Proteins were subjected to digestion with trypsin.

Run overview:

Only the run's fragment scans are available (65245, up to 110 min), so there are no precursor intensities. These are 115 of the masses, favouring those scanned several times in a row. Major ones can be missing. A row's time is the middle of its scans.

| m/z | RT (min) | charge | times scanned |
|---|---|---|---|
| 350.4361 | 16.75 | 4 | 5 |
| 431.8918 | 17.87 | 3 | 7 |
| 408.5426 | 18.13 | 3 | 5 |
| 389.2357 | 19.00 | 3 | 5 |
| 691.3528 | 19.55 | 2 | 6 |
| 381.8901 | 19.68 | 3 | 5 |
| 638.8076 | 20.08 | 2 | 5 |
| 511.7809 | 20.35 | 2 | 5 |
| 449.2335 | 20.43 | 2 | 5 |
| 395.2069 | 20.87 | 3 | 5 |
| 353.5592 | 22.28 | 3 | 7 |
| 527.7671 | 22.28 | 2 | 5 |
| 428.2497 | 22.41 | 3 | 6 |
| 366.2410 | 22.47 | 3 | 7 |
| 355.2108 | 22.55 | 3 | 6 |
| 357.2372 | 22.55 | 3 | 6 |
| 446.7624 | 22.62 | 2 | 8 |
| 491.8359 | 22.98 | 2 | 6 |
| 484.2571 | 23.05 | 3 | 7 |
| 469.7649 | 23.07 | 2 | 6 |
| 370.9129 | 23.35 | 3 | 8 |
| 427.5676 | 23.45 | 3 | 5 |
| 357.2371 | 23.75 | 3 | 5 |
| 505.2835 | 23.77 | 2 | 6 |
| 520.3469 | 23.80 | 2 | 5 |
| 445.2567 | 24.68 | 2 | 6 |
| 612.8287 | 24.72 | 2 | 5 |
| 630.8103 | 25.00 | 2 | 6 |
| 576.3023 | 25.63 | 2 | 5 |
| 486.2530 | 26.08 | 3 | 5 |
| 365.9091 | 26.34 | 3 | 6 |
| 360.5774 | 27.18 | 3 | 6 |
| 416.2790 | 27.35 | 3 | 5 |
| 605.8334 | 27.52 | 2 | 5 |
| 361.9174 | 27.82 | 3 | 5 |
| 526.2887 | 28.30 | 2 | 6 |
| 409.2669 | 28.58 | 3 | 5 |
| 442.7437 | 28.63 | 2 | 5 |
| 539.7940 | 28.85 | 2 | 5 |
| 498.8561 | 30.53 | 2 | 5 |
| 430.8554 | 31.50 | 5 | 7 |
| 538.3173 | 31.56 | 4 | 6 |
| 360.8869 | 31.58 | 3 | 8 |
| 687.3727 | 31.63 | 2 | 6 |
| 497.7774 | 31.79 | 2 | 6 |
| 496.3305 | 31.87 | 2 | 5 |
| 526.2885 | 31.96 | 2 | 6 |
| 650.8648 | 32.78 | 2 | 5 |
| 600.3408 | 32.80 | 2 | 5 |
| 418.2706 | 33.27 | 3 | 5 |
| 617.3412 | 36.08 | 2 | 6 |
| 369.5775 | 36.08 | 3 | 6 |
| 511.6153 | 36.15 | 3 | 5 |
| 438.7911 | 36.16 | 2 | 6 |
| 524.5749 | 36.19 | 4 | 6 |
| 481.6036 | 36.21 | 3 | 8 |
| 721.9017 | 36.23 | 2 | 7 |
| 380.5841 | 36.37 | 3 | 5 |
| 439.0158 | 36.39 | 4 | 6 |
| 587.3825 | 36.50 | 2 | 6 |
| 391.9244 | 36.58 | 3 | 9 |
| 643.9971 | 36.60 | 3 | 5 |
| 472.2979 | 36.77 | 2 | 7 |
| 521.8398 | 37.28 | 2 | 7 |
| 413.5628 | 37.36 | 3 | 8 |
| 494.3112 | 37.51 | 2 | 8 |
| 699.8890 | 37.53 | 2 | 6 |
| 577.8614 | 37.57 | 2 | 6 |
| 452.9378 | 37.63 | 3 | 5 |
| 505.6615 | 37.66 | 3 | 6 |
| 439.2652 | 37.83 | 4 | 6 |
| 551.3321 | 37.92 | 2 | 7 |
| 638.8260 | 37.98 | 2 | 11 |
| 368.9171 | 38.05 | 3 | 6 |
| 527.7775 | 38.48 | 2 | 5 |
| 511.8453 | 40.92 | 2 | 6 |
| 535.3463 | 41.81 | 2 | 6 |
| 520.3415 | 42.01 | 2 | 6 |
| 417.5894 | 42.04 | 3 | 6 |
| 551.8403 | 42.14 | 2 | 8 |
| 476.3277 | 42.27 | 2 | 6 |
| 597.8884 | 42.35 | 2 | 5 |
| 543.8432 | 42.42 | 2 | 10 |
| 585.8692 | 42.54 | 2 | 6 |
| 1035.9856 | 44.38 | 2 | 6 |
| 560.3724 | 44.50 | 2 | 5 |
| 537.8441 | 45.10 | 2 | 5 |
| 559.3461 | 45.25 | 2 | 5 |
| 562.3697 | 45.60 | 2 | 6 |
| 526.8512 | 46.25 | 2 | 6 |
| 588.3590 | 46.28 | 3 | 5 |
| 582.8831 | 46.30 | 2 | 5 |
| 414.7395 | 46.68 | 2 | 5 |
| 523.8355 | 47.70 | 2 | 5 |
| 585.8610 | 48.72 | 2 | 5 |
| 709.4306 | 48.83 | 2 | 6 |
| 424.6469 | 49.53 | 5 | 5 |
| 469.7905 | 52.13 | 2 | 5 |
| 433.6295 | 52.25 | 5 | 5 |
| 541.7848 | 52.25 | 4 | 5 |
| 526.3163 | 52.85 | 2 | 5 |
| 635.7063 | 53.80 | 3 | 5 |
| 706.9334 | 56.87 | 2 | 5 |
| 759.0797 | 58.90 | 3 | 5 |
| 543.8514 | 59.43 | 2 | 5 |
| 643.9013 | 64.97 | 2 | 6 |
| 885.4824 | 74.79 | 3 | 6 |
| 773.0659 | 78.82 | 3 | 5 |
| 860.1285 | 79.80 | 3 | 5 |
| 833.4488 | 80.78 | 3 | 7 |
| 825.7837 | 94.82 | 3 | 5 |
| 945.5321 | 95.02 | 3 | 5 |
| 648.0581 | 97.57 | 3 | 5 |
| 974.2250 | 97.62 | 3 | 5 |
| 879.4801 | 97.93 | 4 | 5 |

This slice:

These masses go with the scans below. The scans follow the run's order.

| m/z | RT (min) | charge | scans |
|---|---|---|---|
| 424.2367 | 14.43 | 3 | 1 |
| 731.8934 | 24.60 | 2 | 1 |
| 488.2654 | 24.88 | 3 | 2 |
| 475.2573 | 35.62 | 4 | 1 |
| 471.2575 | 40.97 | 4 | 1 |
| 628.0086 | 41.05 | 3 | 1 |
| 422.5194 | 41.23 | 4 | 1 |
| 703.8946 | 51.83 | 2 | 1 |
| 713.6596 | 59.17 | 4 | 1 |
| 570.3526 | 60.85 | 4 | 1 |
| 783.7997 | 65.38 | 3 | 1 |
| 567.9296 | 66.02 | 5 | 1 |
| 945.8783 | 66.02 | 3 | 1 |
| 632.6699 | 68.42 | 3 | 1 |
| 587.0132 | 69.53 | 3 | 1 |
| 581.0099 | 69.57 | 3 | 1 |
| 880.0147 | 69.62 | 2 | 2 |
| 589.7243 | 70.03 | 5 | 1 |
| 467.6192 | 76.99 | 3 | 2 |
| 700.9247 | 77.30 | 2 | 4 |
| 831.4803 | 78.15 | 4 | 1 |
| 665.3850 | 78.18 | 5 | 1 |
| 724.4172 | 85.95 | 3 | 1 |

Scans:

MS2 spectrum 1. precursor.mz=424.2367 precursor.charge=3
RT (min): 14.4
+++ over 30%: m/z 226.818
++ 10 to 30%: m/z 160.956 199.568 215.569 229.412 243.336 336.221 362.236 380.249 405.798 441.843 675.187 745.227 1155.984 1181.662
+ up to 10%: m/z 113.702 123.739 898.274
Labelled peaks: nothing assigned
Putative peptide: not identified

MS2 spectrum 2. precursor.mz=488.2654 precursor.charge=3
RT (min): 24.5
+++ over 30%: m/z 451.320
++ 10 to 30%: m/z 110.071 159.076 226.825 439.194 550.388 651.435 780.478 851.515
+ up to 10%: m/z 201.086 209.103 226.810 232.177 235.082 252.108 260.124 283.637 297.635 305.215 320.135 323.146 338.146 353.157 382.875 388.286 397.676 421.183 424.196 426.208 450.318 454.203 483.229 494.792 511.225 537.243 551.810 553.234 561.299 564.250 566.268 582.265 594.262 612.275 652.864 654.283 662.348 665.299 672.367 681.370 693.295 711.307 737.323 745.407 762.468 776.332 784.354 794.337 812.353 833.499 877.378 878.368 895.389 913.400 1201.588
Labelled peaks: y1 (451.320) | y2 (550.388) | y3 (651.435) | y4 (780.478) | y5 (851.515) | y6^2+ (494.792) | y7^2+ (551.810) | y9^2+ (652.864) | y10^2+ (681.370) | b2 (159.076) | b3 (260.124) | b6 (612.275) | b8 (812.353) | b9 (913.400) | y4-18 (762.468) | y5-18 (833.499) | y10-18^2+ (672.367) | b6-18 (594.262) | b6-18^2+ (297.635) | b7-18 (665.299) | b8-18 (794.337) | b8-18^2+ (397.676) | b9-18 (895.389) | a8 (784.354) | int AE (201.086) | int HA (209.103) | int NH (252.108) | int HAE-18 (320.135) | int NHA (323.146) | int HAE (338.146) | int TNH (353.157) | int TNHA (424.196) | int HAET (439.194) | int TTNH (454.203) | imm. H (110.071) | tag ion (305.215)
Putative peptide: TGTTNHAETVK(+304.21)
Probability: 99%
Also possible: nothing close

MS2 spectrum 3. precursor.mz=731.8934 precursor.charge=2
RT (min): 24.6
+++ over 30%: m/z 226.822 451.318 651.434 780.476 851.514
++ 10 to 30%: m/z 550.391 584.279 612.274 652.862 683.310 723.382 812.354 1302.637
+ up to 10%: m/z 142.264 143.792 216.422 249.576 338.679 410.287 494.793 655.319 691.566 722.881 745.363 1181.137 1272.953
The same neutral mass as scan 2, at another charge and at about the same time. Recurring here: that scan's b8, y1, y2, y3, y4, y5, y6^2+ and y9^2+.
Labelled peaks: y1 (451.318) | y2 (550.391) | y3 (651.434) | y4 (780.476) | y5 (851.514) | y6^2+ (494.793) | y9^2+ (652.862) | b6 (612.274) | b7 (683.310) | b8 (812.354) | a6 (584.279) | a7 (655.319) | precursor-18^2+ (722.881) | precursor-17^2+ (723.382)
Putative peptide: TGTTNHAETVK(+304.21)
Probability: 99%
Also possible: nothing close

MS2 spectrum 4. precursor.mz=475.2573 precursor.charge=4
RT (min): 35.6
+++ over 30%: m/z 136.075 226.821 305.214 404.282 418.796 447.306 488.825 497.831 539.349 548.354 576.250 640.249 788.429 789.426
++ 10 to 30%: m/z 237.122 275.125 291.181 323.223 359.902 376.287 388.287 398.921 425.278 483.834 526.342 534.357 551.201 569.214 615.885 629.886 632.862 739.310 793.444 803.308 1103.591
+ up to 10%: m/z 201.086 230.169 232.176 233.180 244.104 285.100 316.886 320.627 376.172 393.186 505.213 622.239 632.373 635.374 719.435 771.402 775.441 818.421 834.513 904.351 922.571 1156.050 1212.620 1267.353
Labelled peaks: y4 (569.214) | y5 (640.249) | y5^2+ (320.627) | y6 (803.308) | b1 (404.282) | b2^2+ (418.796) | b3^2+ (447.306) | b4^2+ (497.831) | b5^2+ (548.354) | b6^2+ (629.886) | y2-18 (275.125) | y3-64 (376.172) | y4-64 (505.213) | y4-18 (551.201) | y5-64 (576.250) | y5-18 (622.239) | y6-64 (739.310) | b4-18^2+ (488.825) | b5-18^2+ (539.349) | a1 (376.287) | int AE (201.086) | int M(+15.99)H (285.100) | imm. Y (136.075) | tag ion (305.214)
Putative peptide: (+304.21)-VK(+304.21)GTTYAEM(+15.99)HH
Probability: 99%
Also possible: nothing close

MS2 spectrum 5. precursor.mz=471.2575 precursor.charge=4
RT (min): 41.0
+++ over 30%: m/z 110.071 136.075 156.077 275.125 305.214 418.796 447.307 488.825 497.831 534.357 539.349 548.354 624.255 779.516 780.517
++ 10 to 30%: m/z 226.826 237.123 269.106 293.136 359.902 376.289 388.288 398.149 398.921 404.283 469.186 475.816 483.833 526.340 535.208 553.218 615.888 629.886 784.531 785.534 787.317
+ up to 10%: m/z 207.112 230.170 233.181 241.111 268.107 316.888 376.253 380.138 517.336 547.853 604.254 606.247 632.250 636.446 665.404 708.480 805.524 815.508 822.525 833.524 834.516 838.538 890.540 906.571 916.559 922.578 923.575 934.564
Relative to scan 4, the neutral mass is about 16.00 Da lighter. Shared peaks include scan 4's b1, b2^2+, b3^2+, b4^2+, b5^2+ and b6^2+. Shifted by that mass: scan 4's y4 to 553.218, y5 to 624.255, y6 to 787.317.
Labelled peaks: y1 (156.077) | y2 (293.136) | y4 (553.218) | y5 (624.255) | y6 (787.317) | b1 (404.283) | b2^2+ (418.796) | b3^2+ (447.307) | b4^2+ (497.831) | b5^2+ (548.354) | b6^2+ (629.886) | b7^2+ (665.404) | y2-18 (275.125) | y4-18 (535.208) | y4-18^2+ (268.107) | y5-18 (606.247) | b4-18^2+ (488.825) | b5-18^2+ (539.349) | a1 (376.289) | int MH-28 (241.111) | int MH (269.106) | int EMH-18 (380.138) | int EMH (398.149) | int AEMH (469.186) | imm. H (110.071) | imm. Y (136.075) | tag ion (305.214)
Putative peptide: (+304.21)-VK(+304.21)GTTYAEMHH
Probability: 99%
Also possible: nothing close

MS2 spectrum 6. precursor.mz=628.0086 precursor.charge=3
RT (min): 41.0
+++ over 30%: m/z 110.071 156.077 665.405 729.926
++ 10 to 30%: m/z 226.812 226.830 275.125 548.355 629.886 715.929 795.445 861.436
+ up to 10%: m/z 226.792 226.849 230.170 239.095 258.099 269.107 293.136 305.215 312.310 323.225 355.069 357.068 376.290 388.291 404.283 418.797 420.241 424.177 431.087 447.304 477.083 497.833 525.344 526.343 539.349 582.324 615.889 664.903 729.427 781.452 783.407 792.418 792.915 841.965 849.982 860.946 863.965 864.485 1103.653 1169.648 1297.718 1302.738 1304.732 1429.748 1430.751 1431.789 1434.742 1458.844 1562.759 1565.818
Same neutral mass as scan 5, at another charge and at about the same time. Shared peaks include that scan's b2^2+, b3^2+, b4^2+, b5^2+, b6^2+, b7^2+, y1 and y2.
Labelled peaks: y1 (156.077) | y2 (293.136) | y3 (424.177) | b1 (404.283) | b2^2+ (418.797) | b3^2+ (447.304) | b4^2+ (497.833) | b5^2+ (548.355) | b6^2+ (629.886) | b7^2+ (665.405) | b8 (1458.844) | b8^2+ (729.926) | b9^2+ (795.445) | y2-18 (275.125) | b5-18^2+ (539.349) | a1 (376.290) | int MH (269.107) | imm. H (110.071) | tag ion (305.215)
Putative peptide: (+304.21)-VK(+304.21)GTTYAEMHH
Probability: 99%
Also possible: nothing close

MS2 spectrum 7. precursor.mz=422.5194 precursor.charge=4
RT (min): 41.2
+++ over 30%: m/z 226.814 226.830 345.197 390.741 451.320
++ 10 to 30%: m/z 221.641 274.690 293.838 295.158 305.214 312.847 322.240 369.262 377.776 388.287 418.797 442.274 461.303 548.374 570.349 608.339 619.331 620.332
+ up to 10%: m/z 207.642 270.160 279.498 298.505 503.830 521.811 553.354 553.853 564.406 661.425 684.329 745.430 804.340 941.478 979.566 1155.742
Labelled peaks: y1 (451.320) | y2 (548.374) | y2^2+ (274.690) | b1^2+ (369.262) | b2^2+ (418.797) | b5^2+ (570.349) | b4-18^2+ (503.830) | tag ion (305.214)
Putative peptide: (+304.21)-K(+304.21)VSTDPK(+304.21)
Probability: 95%
Also possible: nothing close

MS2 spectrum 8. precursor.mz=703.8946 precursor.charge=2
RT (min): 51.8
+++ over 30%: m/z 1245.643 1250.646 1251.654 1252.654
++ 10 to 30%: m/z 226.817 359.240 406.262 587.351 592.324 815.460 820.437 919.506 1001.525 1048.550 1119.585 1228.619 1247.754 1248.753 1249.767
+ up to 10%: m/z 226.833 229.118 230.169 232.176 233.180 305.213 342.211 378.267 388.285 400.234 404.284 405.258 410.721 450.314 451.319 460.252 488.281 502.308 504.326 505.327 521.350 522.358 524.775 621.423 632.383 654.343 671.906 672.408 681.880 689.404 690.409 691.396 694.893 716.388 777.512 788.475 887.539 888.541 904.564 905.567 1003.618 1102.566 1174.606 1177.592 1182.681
Labelled peaks: y3 (359.240) | y4 (488.281) | y5 (587.351) | y6 (716.388) | y7 (815.460) | y9 (1001.525) | b1 (406.262) | b3 (592.324) | b4 (691.396) | b5 (820.437) | b6 (919.506) | b7 (1048.550) | b8 (1119.585) | y3-17 (342.211) | a1 (378.267) | precursor-18^2+ (694.893) | tag ion (305.213)
Putative peptide: (+304.21)-TGEVEVEAIR
Probability: 99%
Also possible: nothing close

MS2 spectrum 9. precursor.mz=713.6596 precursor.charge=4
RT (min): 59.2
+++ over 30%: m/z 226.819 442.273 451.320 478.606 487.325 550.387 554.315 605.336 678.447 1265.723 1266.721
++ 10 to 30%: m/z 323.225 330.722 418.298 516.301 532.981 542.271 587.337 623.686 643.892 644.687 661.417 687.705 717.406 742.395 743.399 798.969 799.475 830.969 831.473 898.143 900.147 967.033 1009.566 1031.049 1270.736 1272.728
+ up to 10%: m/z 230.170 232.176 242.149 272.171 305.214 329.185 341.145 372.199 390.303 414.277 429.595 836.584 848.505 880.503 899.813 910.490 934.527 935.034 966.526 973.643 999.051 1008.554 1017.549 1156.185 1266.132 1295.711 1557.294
Labelled peaks: y1 (451.320) | y2 (550.387) | y3 (678.447) | b2 (836.584) | b3 (973.643) | b3^2+ (487.325) | b6^2+ (643.892) | b6^3+ (429.595) | b7^2+ (717.406) | b7^3+ (478.606) | b8^3+ (516.301) | b9^2+ (830.969) | b9^3+ (554.315) | b10^2+ (880.503) | b10^3+ (587.337) | b12^2+ (966.526) | b12^3+ (644.687) | b13^2+ (1031.049) | b13^3+ (687.705) | y3-17 (661.417) | int IQ (242.149) | tag ion (305.214) | b9^2+ M+1 (831.473) | b12^2+ M+1 (967.033)
Putative peptide: (+304.21)-VK(+304.21)HPSEM(+15.99)LNVGDEIQVK(+304.21)
Probability: 99%
Also possible: nothing close

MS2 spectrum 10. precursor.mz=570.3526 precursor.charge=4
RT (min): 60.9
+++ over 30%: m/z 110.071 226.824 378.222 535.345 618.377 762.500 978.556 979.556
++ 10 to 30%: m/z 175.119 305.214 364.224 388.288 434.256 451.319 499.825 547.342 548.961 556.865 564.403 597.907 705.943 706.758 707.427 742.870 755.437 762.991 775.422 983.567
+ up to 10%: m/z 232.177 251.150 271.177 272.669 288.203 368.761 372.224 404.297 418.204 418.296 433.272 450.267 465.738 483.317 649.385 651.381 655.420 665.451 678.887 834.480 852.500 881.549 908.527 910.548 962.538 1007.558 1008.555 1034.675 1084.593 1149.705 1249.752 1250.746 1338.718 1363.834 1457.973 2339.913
Labelled peaks: y1 (451.319) | y2 (564.403) | y3 (665.451) | y4 (762.500) | y5^2+ (597.907) | y6^2+ (655.420) | y7^2+ (705.943) | b1 (434.256) | b2 (547.342) | b3 (618.377) | b4 (755.437) | b4^2+ (378.222) | b7 (1084.593) | int TDK(+304.21) (649.385) | imm. H (110.071) | tag ion (305.214)
Putative peptide: (+304.21)-EIAHLTDK(+304.21)PTLK(+304.21)
Probability: 99%
Also possible: nothing close

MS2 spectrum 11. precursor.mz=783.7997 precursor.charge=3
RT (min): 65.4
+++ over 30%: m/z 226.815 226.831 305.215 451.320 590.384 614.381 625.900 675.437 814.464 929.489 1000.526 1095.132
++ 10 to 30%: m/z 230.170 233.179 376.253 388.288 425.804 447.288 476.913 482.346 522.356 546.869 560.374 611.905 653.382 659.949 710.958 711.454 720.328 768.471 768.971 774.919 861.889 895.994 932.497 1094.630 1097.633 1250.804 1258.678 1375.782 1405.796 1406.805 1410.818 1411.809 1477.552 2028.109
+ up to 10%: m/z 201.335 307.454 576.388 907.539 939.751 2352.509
Labelled peaks: y1 (451.320) | y2 (614.381) | y4 (814.464) | y5 (929.489) | y6 (1000.526) | b2^2+ (425.804) | b3^2+ (482.346) | b4^2+ (546.869) | b5^2+ (590.384) | b6 (1250.804) | b6^2+ (625.900) | b7^2+ (675.437) | b8^2+ (710.958) | b9^2+ (768.471) | tag ion (305.215) | b8^2+ M+1 (711.454) | b9^2+ M+1 (768.971)
Putative peptide: (+304.21)-K(+304.21)LIESAVAN(+0.98)AEYK(+304.21)
Probability: 99%
Also possible: nothing close

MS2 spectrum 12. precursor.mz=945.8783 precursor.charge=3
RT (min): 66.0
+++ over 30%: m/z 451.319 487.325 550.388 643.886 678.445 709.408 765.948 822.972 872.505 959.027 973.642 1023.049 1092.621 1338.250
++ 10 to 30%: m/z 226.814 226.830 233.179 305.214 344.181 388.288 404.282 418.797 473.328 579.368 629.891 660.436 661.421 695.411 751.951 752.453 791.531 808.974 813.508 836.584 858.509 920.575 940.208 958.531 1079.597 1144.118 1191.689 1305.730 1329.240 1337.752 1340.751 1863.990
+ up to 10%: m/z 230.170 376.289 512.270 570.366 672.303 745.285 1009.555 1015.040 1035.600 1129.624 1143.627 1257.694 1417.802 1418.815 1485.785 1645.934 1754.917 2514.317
Against scan 9, this peptide measures about 16.00 Da lighter. Recurring here: that scan's b2, b3, b3^2+, b6^2+, y1, y2 and y3. Moved by the same mass, divided by the ion's charge: that scan's b7^2+ to 709.408, b9^2+ to 822.972, b10^2+ to 872.505, b12^2+ to 958.531, b13^2+ to 1023.049.
Labelled peaks: y1 (451.319) | y2 (550.388) | y3 (678.445) | y4 (791.531) | y5 (920.575) | y6 (1035.600) | y7 (1092.621) | y8 (1191.689) | y9 (1305.730) | y10 (1418.815) | b1 (404.282) | b2 (836.584) | b2^2+ (418.797) | b3 (973.642) | b3^2+ (487.325) | b5^2+ (579.368) | b6^2+ (643.886) | b7 (1417.802) | b7^2+ (709.408) | b8^2+ (765.948) | b9^2+ (822.972) | b10^2+ (872.505) | b12^2+ (958.531) | b13^2+ (1023.049) | b14^2+ (1079.597) | b15^2+ (1143.627) | y3-18 (660.436) | y3-17 (661.421) | b5-18^2+ (570.366) | a1 (376.289) | precursor-17^3+ (940.208) | int PSEMLN (672.303) | tag ion (305.214) | b12^2+ M+1 (959.027)
Putative peptide: (+304.21)-VK(+304.21)HPSEMLNVGDEIQVK(+304.21)
Probability: 99%
Also possible: nothing close

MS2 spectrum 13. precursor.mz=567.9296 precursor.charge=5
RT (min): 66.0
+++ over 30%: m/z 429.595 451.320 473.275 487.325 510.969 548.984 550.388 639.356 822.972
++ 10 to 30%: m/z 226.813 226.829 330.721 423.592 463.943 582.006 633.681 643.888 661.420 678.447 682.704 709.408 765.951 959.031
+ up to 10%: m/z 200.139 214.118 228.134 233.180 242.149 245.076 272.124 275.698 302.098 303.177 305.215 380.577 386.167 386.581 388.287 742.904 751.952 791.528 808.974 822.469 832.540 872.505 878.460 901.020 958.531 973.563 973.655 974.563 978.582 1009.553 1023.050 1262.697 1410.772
The same neutral mass as scan 12, at another charge and at about the same time. Recurring here: that scan's b9^2+, b10^2+, b12^2+, b13^2+, y1, y2, y3 and y4.
Labelled peaks: y1 (451.320) | y2 (550.388) | y2^2+ (275.698) | y3 (678.447) | y4 (791.528) | b3^2+ (487.325) | b5^3+ (386.581) | b6^2+ (643.888) | b6^3+ (429.595) | b7^2+ (709.408) | b7^3+ (473.275) | b8^2+ (765.951) | b8^3+ (510.969) | b9^2+ (822.972) | b9^3+ (548.984) | b10^2+ (872.505) | b10^3+ (582.006) | b11^2+ (901.020) | b12^2+ (958.531) | b12^3+ (639.356) | b13^2+ (1023.050) | y3-17 (661.420) | int LN-28 (200.139) | int NV (214.118) | int LN (228.134) | int IQ (242.149) | int DE (245.076) | int VGD (272.124) | int GDE (302.098) | int NVGD (386.167) | tag ion (305.215) | b12^2+ M+1 (959.031)
Putative peptide: (+304.21)-VK(+304.21)HPSEMLNVGDEIQVK(+304.21)
Probability: 99%
Also possible: nothing close

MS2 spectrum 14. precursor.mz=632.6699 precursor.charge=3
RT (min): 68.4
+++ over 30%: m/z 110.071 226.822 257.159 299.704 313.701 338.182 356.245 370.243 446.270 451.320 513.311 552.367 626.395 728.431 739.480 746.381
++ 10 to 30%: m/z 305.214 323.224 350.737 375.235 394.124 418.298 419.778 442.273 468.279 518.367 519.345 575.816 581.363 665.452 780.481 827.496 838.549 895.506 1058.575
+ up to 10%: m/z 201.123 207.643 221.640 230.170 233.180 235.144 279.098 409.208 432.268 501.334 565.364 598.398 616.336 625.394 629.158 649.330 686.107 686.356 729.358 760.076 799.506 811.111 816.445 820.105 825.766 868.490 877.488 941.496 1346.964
Labelled peaks: y2 (338.182) | y5 (649.330) | y6 (746.381) | b1 (468.279) | b2 (581.363) | b3 (728.431) | b4 (827.496) | b7^2+ (575.816) | y6-17 (729.358) | a4 (799.506) | int DPPV (409.208) | imm. H (110.071) | tag ion (305.214)
Putative peptide: (+304.21)-YIFVHADPPVDYR
Probability: 99%
Also possible: nothing close
Another precursor seems to contribute: (+304.21)-HALIVYDDLTK(+304.21), charge 3, m/z 632.71; its peaks: y1 (451.320) | b2 (513.311) | y2 (552.367) | b3 (626.395) | y3 (665.452) | b4 (739.480) | y4 (780.481) | b5 (838.549) | y5 (895.506) | y6 (1058.575)

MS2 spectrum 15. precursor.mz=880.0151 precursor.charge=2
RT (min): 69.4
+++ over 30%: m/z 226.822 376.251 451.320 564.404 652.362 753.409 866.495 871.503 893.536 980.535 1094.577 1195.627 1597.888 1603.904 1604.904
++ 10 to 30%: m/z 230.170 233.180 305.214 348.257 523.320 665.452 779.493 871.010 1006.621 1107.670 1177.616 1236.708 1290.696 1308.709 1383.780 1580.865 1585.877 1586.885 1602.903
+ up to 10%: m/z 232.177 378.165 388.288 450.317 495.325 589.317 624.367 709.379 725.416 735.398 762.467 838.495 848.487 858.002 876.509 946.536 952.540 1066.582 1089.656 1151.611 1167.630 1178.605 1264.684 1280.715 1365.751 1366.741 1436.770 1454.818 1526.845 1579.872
Labelled peaks: y1 (451.320) | y2 (564.404) | y3 (665.452) | y4 (779.493) | y5 (893.536) | y6 (1006.621) | y7 (1107.670) | y8 (1236.708) | y9 (1383.780) | b1 (376.251) | b2 (523.320) | b3 (652.362) | b4 (753.409) | b5 (866.495) | b6 (980.535) | b7 (1094.577) | b8 (1195.627) | b9 (1308.709) | y4-17 (762.467) | y5-17 (876.509) | y7-18 (1089.656) | y9-17 (1366.741) | b4-18 (735.398) | b5-18 (848.487) | b8-18 (1177.616) | b8-17 (1178.605) | b9-18 (1290.696) | a1 (348.257) | a2 (495.325) | a3 (624.367) | a4 (725.416) | a5 (838.495) | a6 (952.540) | a7 (1066.582) | a8 (1167.630) | a9 (1280.715) | precursor-18^2+ (871.010) | precursor-17^2+ (871.503) | int FET (378.165) | tag ion (305.214)
Putative peptide: (+304.21)-AFETLNNTIK(+304.21)
Probability: 99%
Also possible: nothing close

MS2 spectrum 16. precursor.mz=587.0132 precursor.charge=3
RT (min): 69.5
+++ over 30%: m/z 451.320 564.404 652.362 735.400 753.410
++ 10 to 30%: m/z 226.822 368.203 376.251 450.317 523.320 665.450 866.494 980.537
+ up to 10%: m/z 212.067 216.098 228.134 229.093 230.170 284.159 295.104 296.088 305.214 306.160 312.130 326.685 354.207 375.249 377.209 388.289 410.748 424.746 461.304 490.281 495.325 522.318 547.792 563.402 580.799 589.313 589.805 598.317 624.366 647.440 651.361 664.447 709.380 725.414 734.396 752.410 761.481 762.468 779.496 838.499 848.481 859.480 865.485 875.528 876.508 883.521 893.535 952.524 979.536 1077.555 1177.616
Same neutral mass as scan 15, at another charge and at about the same time. Shared peaks include that scan's b4, b5, b6, y1, y2, y3, y4 and y5.
Labelled peaks: y1 (451.320) | y2 (564.404) | y3 (665.450) | y4 (779.496) | y5 (893.535) | b1 (376.251) | b2 (523.320) | b3 (652.362) | b4 (753.410) | b5 (866.494) | b6 (980.537) | y3-18 (647.440) | y4-18 (761.481) | y4-17 (762.468) | y5-18 (875.528) | y5-17 (876.508) | b4-18 (735.400) | b5-18 (848.481) | b7-17 (1077.555) | b8-18 (1177.616) | a2 (495.325) | a3 (624.366) | a4 (725.414) | a5 (838.499) | int NT (216.098) | int LN (228.134) | int NN (229.093) | tag ion (305.214)
Putative peptide: (+304.21)-AFETLNNTIK(+304.21)
Probability: 99%
Also possible: nothing close

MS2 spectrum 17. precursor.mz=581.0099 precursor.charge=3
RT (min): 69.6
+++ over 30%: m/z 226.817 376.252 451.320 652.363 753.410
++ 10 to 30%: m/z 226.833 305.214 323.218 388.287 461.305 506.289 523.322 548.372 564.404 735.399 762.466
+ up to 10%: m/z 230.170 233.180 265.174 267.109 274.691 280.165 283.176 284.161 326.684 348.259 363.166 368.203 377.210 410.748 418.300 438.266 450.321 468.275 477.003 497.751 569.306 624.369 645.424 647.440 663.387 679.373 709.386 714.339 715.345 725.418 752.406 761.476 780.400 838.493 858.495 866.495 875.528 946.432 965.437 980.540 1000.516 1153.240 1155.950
Compared with scan 15, the neutral mass is about 18.01 Da lighter. Recurring here: that scan's b1, b2, b3, b4, b5, b6, y1 and y2. Shifted by that mass: that scan's y3 to 647.440, y5 to 875.528.
Labelled peaks: y1 (451.320) | y2 (564.404) | y3 (647.440) | y5 (875.528) | y5^2+ (438.266) | b1 (376.252) | b2 (523.322) | b3 (652.363) | b4 (753.410) | b5 (866.495) | b6 (980.540) | y5-17 (858.495) | b4-18 (735.399) | a1 (348.259) | a3 (624.369) | a4 (725.418) | tag ion (305.214)
Putative peptide: (+304.21)-AFETLNNT(-18.01)IK(+304.21)
Probability: 90%
Also possible: nothing close

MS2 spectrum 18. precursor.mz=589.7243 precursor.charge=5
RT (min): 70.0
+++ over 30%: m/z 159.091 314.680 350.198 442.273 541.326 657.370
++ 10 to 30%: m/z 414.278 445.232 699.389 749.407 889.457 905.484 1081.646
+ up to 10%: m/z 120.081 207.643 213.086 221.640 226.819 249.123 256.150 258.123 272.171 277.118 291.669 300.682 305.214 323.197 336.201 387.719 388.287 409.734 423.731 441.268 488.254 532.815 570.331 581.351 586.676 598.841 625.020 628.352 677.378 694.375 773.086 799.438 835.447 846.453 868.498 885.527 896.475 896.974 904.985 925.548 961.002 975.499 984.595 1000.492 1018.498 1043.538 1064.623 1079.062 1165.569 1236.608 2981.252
Labelled peaks: y2 (272.171) | y8 (885.527) | y9 (984.595) | y10 (1081.646) | y10^2+ (541.326) | y11^2+ (598.841) | y13^3+ (586.676) | y14^3+ (625.020) | y15^3+ (657.370) | y17^3+ (749.407) | y18^3+ (773.086) | b1 (442.273) | b1^2+ (221.640) | b2 (628.352) | b2^2+ (314.680) | b3 (699.389) | b3^2+ (350.198) | b4 (846.453) | b4^2+ (423.731) | b5 (975.499) | b5^2+ (488.254) | y5-17 (581.351) | y8-17 (868.498) | y10-17 (1064.623) | y10-17^2+ (532.815) | a1 (414.278) | int PD (213.086) | int FE-28 (249.123) | int WA (258.123) | int FE (277.118) | int DK(+304.21)E (677.378) | int PDK(+304.21)ED (889.457) | imm. F (120.081) | imm. W (159.091) | tag ion (305.214)
Putative peptide: (+304.21)-HWAFEPDK(+304.21)EDPVSSLGIRPR
Probability: 99%
Also possible: nothing close

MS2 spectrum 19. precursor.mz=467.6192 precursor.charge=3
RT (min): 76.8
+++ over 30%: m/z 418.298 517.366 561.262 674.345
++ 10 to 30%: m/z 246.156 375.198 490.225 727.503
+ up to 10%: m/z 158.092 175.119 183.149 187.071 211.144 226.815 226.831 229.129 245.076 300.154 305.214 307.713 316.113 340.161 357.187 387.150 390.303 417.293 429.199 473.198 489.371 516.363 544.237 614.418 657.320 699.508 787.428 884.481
Labelled peaks: y1 (175.119) | y2 (246.156) | y3 (375.198) | y4 (490.225) | y5 (561.262) | y6 (674.345) | y7 (787.428) | y8 (884.481) | b1 (418.298) | b2 (517.366) | b3 (614.418) | b4 (727.503) | y1-17 (158.092) | y2-17 (229.129) | y3-18 (357.187) | y4-17 (473.198) | y5-17 (544.237) | y6-17 (657.320) | a1 (390.303) | a2 (489.371) | a4 (699.508) | int PI-28 (183.149) | int AD (187.071) | int PI (211.144) | int DE (245.076) | int IAD (300.154) | int ADE (316.113) | int ADEA (387.150) | int IADE (429.199) | tag ion (305.214)
Putative peptide: (+304.21)-LVPIIADEAR
Probability: 99%
Also possible: nothing close

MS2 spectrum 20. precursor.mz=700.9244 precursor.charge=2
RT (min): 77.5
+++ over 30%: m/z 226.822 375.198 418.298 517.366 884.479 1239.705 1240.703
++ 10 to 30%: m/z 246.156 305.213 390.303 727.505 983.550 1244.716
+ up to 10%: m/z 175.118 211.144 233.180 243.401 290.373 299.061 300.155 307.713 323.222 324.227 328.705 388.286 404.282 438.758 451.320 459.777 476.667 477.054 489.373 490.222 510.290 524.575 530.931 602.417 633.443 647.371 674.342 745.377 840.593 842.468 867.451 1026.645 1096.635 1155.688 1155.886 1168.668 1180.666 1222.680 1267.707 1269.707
Same neutral mass as scan 19, in a different charge state. The peaks in common include scan 19's b2, b4, y1, y2, y3, y4, y6 and y8.
Labelled peaks: y1 (175.118) | y2 (246.156) | y3 (375.198) | y4 (490.222) | y6 (674.342) | y8 (884.479) | y9 (983.550) | b1 (418.298) | b2 (517.366) | b4 (727.505) | b5 (840.593) | b7 (1026.645) | b8 (1155.688) | y8-17 (867.451) | a1 (390.303) | a2 (489.373) | int IAD (300.155) | int PII (324.227) | int PIIAD (510.290) | tag ion (305.213)
Putative peptide: (+304.21)-LVPIIADEAR
Probability: 99%
Also possible: nothing close

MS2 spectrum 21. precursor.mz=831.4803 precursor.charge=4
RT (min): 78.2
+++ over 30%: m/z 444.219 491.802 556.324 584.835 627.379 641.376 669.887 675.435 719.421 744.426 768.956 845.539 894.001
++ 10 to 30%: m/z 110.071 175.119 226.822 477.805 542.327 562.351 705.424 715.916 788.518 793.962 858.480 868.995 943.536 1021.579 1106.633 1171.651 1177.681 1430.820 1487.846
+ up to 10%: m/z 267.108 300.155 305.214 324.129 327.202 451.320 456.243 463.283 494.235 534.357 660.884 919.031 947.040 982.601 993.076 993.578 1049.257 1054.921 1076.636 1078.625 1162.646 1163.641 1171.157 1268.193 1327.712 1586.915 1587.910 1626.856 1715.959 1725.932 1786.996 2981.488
Labelled peaks: y1 (175.119) | y4 (444.219) | y7 (1076.636) | y8 (1177.681) | y11 (1430.820) | y11^2+ (715.916) | y12 (1487.846) | y12^2+ (744.426) | y13 (1586.915) | y13^2+ (793.962) | y14 (1715.959) | y14^2+ (858.480) | y15 (1786.996) | y15^2+ (894.001) | y16^2+ (943.536) | y17^2+ (993.076) | y18^2+ (1021.579) | y20^2+ (1106.633) | y21^2+ (1171.157) | y23^2+ (1268.193) | b2 (463.283) | b3 (562.351) | b4 (675.435) | b5 (788.518) | b6 (845.539) | b7 (982.601) | b7^2+ (491.802) | b8^2+ (556.324) | b9^2+ (584.835) | b10^2+ (641.376) | b11^2+ (669.887) | b12^2+ (719.421) | b13^2+ (768.956) | b15^2+ (868.995) | b17^2+ (947.040) | y21-17^2+ (1162.646) | b11-18^2+ (660.884) | a3 (534.357) | int HE (267.108) | int EGI (300.155) | int GHE (324.129) | int GIGV (327.202) | imm. H (110.071) | tag ion (305.214) | y17^2+ M+1 (993.578) | y21^2+ M+1 (1171.651) | y13 M+1 (1587.910)
Putative peptide: (+304.21)-TGVILGHEGIGVVAEVGPGVTSLK(+304.21)PGDR
Probability: 99%
Also possible: nothing close

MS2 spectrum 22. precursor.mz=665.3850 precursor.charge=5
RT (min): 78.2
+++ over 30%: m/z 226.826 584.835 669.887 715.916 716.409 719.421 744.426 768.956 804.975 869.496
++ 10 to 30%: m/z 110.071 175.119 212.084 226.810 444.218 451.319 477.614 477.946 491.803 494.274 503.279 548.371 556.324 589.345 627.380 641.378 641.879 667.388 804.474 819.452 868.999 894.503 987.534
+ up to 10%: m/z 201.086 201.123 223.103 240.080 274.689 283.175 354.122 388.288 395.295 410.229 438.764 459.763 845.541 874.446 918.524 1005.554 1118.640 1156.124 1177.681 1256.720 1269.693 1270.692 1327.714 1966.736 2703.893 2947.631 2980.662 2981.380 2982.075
The same neutral mass as scan 21, at another charge and at about the same time. The peaks in common include that scan's b12^2+, b13^2+, b15^2+, y1, y4, y8, y11^2+ and y12^2+.
Labelled peaks: y1 (175.119) | y4 (444.218) | y5^2+ (438.764) | y8 (1177.681) | y8^2+ (589.345) | y10^2+ (667.388) | y11^2+ (715.916) | y11^3+ (477.614) | y12^2+ (744.426) | b6 (845.541) | b7^2+ (491.803) | b8^2+ (556.324) | b9^2+ (584.835) | b10^2+ (641.378) | b11^2+ (669.887) | b12^2+ (719.421) | b13^2+ (768.956) | b14^2+ (804.474) | b15^2+ (868.999) | b16^2+ (918.524) | int AE (201.086) | int VT (201.123) | imm. H (110.071) | y11^3+ M+1 (477.946) | b10^2+ M+1 (641.879) | b14^2+ M+1 (804.975) | b15^2+ M+1 (869.496)
Putative peptide: (+304.21)-TGVILGHEGIGVVAEVGPGVTSLK(+304.21)PGDR
Probability: 99%
Also possible: nothing close

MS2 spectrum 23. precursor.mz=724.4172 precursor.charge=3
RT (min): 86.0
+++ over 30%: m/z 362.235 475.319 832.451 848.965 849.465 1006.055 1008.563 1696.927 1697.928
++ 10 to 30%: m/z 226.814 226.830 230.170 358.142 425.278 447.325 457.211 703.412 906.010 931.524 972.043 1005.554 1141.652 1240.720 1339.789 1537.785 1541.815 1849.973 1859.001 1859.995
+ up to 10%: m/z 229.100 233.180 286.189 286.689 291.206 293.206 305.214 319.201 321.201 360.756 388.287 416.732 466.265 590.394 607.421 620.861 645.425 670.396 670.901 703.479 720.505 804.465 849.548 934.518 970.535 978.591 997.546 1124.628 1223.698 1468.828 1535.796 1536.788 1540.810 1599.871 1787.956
Labelled peaks: y2 (607.421) | y3 (720.505) | y3^2+ (360.756) | y4 (849.548) | y4^2+ (425.278) | y5 (978.591) | y6 (1141.652) | y7 (1240.720) | y7^2+ (620.861) | y8 (1339.789) | y8^2+ (670.396) | y9 (1468.828) | y10 (1599.871) | y11 (1696.927) | y11^2+ (848.965) | b1 (362.235) | b2 (475.319) | b4 (703.412) | b5 (832.451) | b6 (931.524) | y2-17 (590.394) | y3-17 (703.479) | y6-17 (1124.628) | y7-17 (1223.698) | a2 (447.325) | a5 (804.465) | int PME (358.142) | int PMEV (457.211) | tag ion (305.214) | y8^2+ M+1 (670.901) | y11^2+ M+1 (849.465) | y11 M+1 (1697.928)
Putative peptide: (+304.21)-GLPMEVVYEELK(+304.21)R
Probability: 99%
Also possible: nothing close

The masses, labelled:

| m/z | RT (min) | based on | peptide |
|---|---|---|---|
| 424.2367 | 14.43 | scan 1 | not assigned |
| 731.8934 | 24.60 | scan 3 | TGTTNHAETVK(+304.21) |
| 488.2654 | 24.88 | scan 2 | TGTTNHAETVK(+304.21) |
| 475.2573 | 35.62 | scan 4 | (+304.21)-VK(+304.21)GTTYAEM(+15.99)HH |
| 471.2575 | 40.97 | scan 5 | (+304.21)-VK(+304.21)GTTYAEMHH |
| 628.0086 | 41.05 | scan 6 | (+304.21)-VK(+304.21)GTTYAEMHH |
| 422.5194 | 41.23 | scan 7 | (+304.21)-K(+304.21)VSTDPK(+304.21) |
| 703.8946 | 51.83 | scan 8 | (+304.21)-TGEVEVEAIR |
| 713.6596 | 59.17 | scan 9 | (+304.21)-VK(+304.21)HPSEM(+15.99)LNVGDEIQVK(+304.21) |
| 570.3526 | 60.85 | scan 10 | (+304.21)-EIAHLTDK(+304.21)PTLK(+304.21) |
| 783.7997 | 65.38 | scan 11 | (+304.21)-K(+304.21)LIESAVAN(+0.98)AEYK(+304.21) |
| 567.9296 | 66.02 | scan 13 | (+304.21)-VK(+304.21)HPSEMLNVGDEIQVK(+304.21) |
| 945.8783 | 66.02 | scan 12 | (+304.21)-VK(+304.21)HPSEMLNVGDEIQVK(+304.21) |
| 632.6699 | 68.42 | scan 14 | (+304.21)-YIFVHADPPVDYR |
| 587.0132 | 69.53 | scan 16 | (+304.21)-AFETLNNTIK(+304.21) |
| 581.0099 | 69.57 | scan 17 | (+304.21)-AFETLNNT(-18.01)IK(+304.21) |
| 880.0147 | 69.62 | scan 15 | (+304.21)-AFETLNNTIK(+304.21) |
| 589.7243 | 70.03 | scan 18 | (+304.21)-HWAFEPDK(+304.21)EDPVSSLGIRPR |
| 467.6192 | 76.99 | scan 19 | (+304.21)-LVPIIADEAR |
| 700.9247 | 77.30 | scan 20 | (+304.21)-LVPIIADEAR |
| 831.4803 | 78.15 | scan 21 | (+304.21)-TGVILGHEGIGVVAEVGPGVTSLK(+304.21)PGDR |
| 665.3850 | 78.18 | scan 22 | (+304.21)-TGVILGHEGIGVVAEVGPGVTSLK(+304.21)PGDR |
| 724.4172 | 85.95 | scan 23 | (+304.21)-GLPMEVVYEELK(+304.21)R |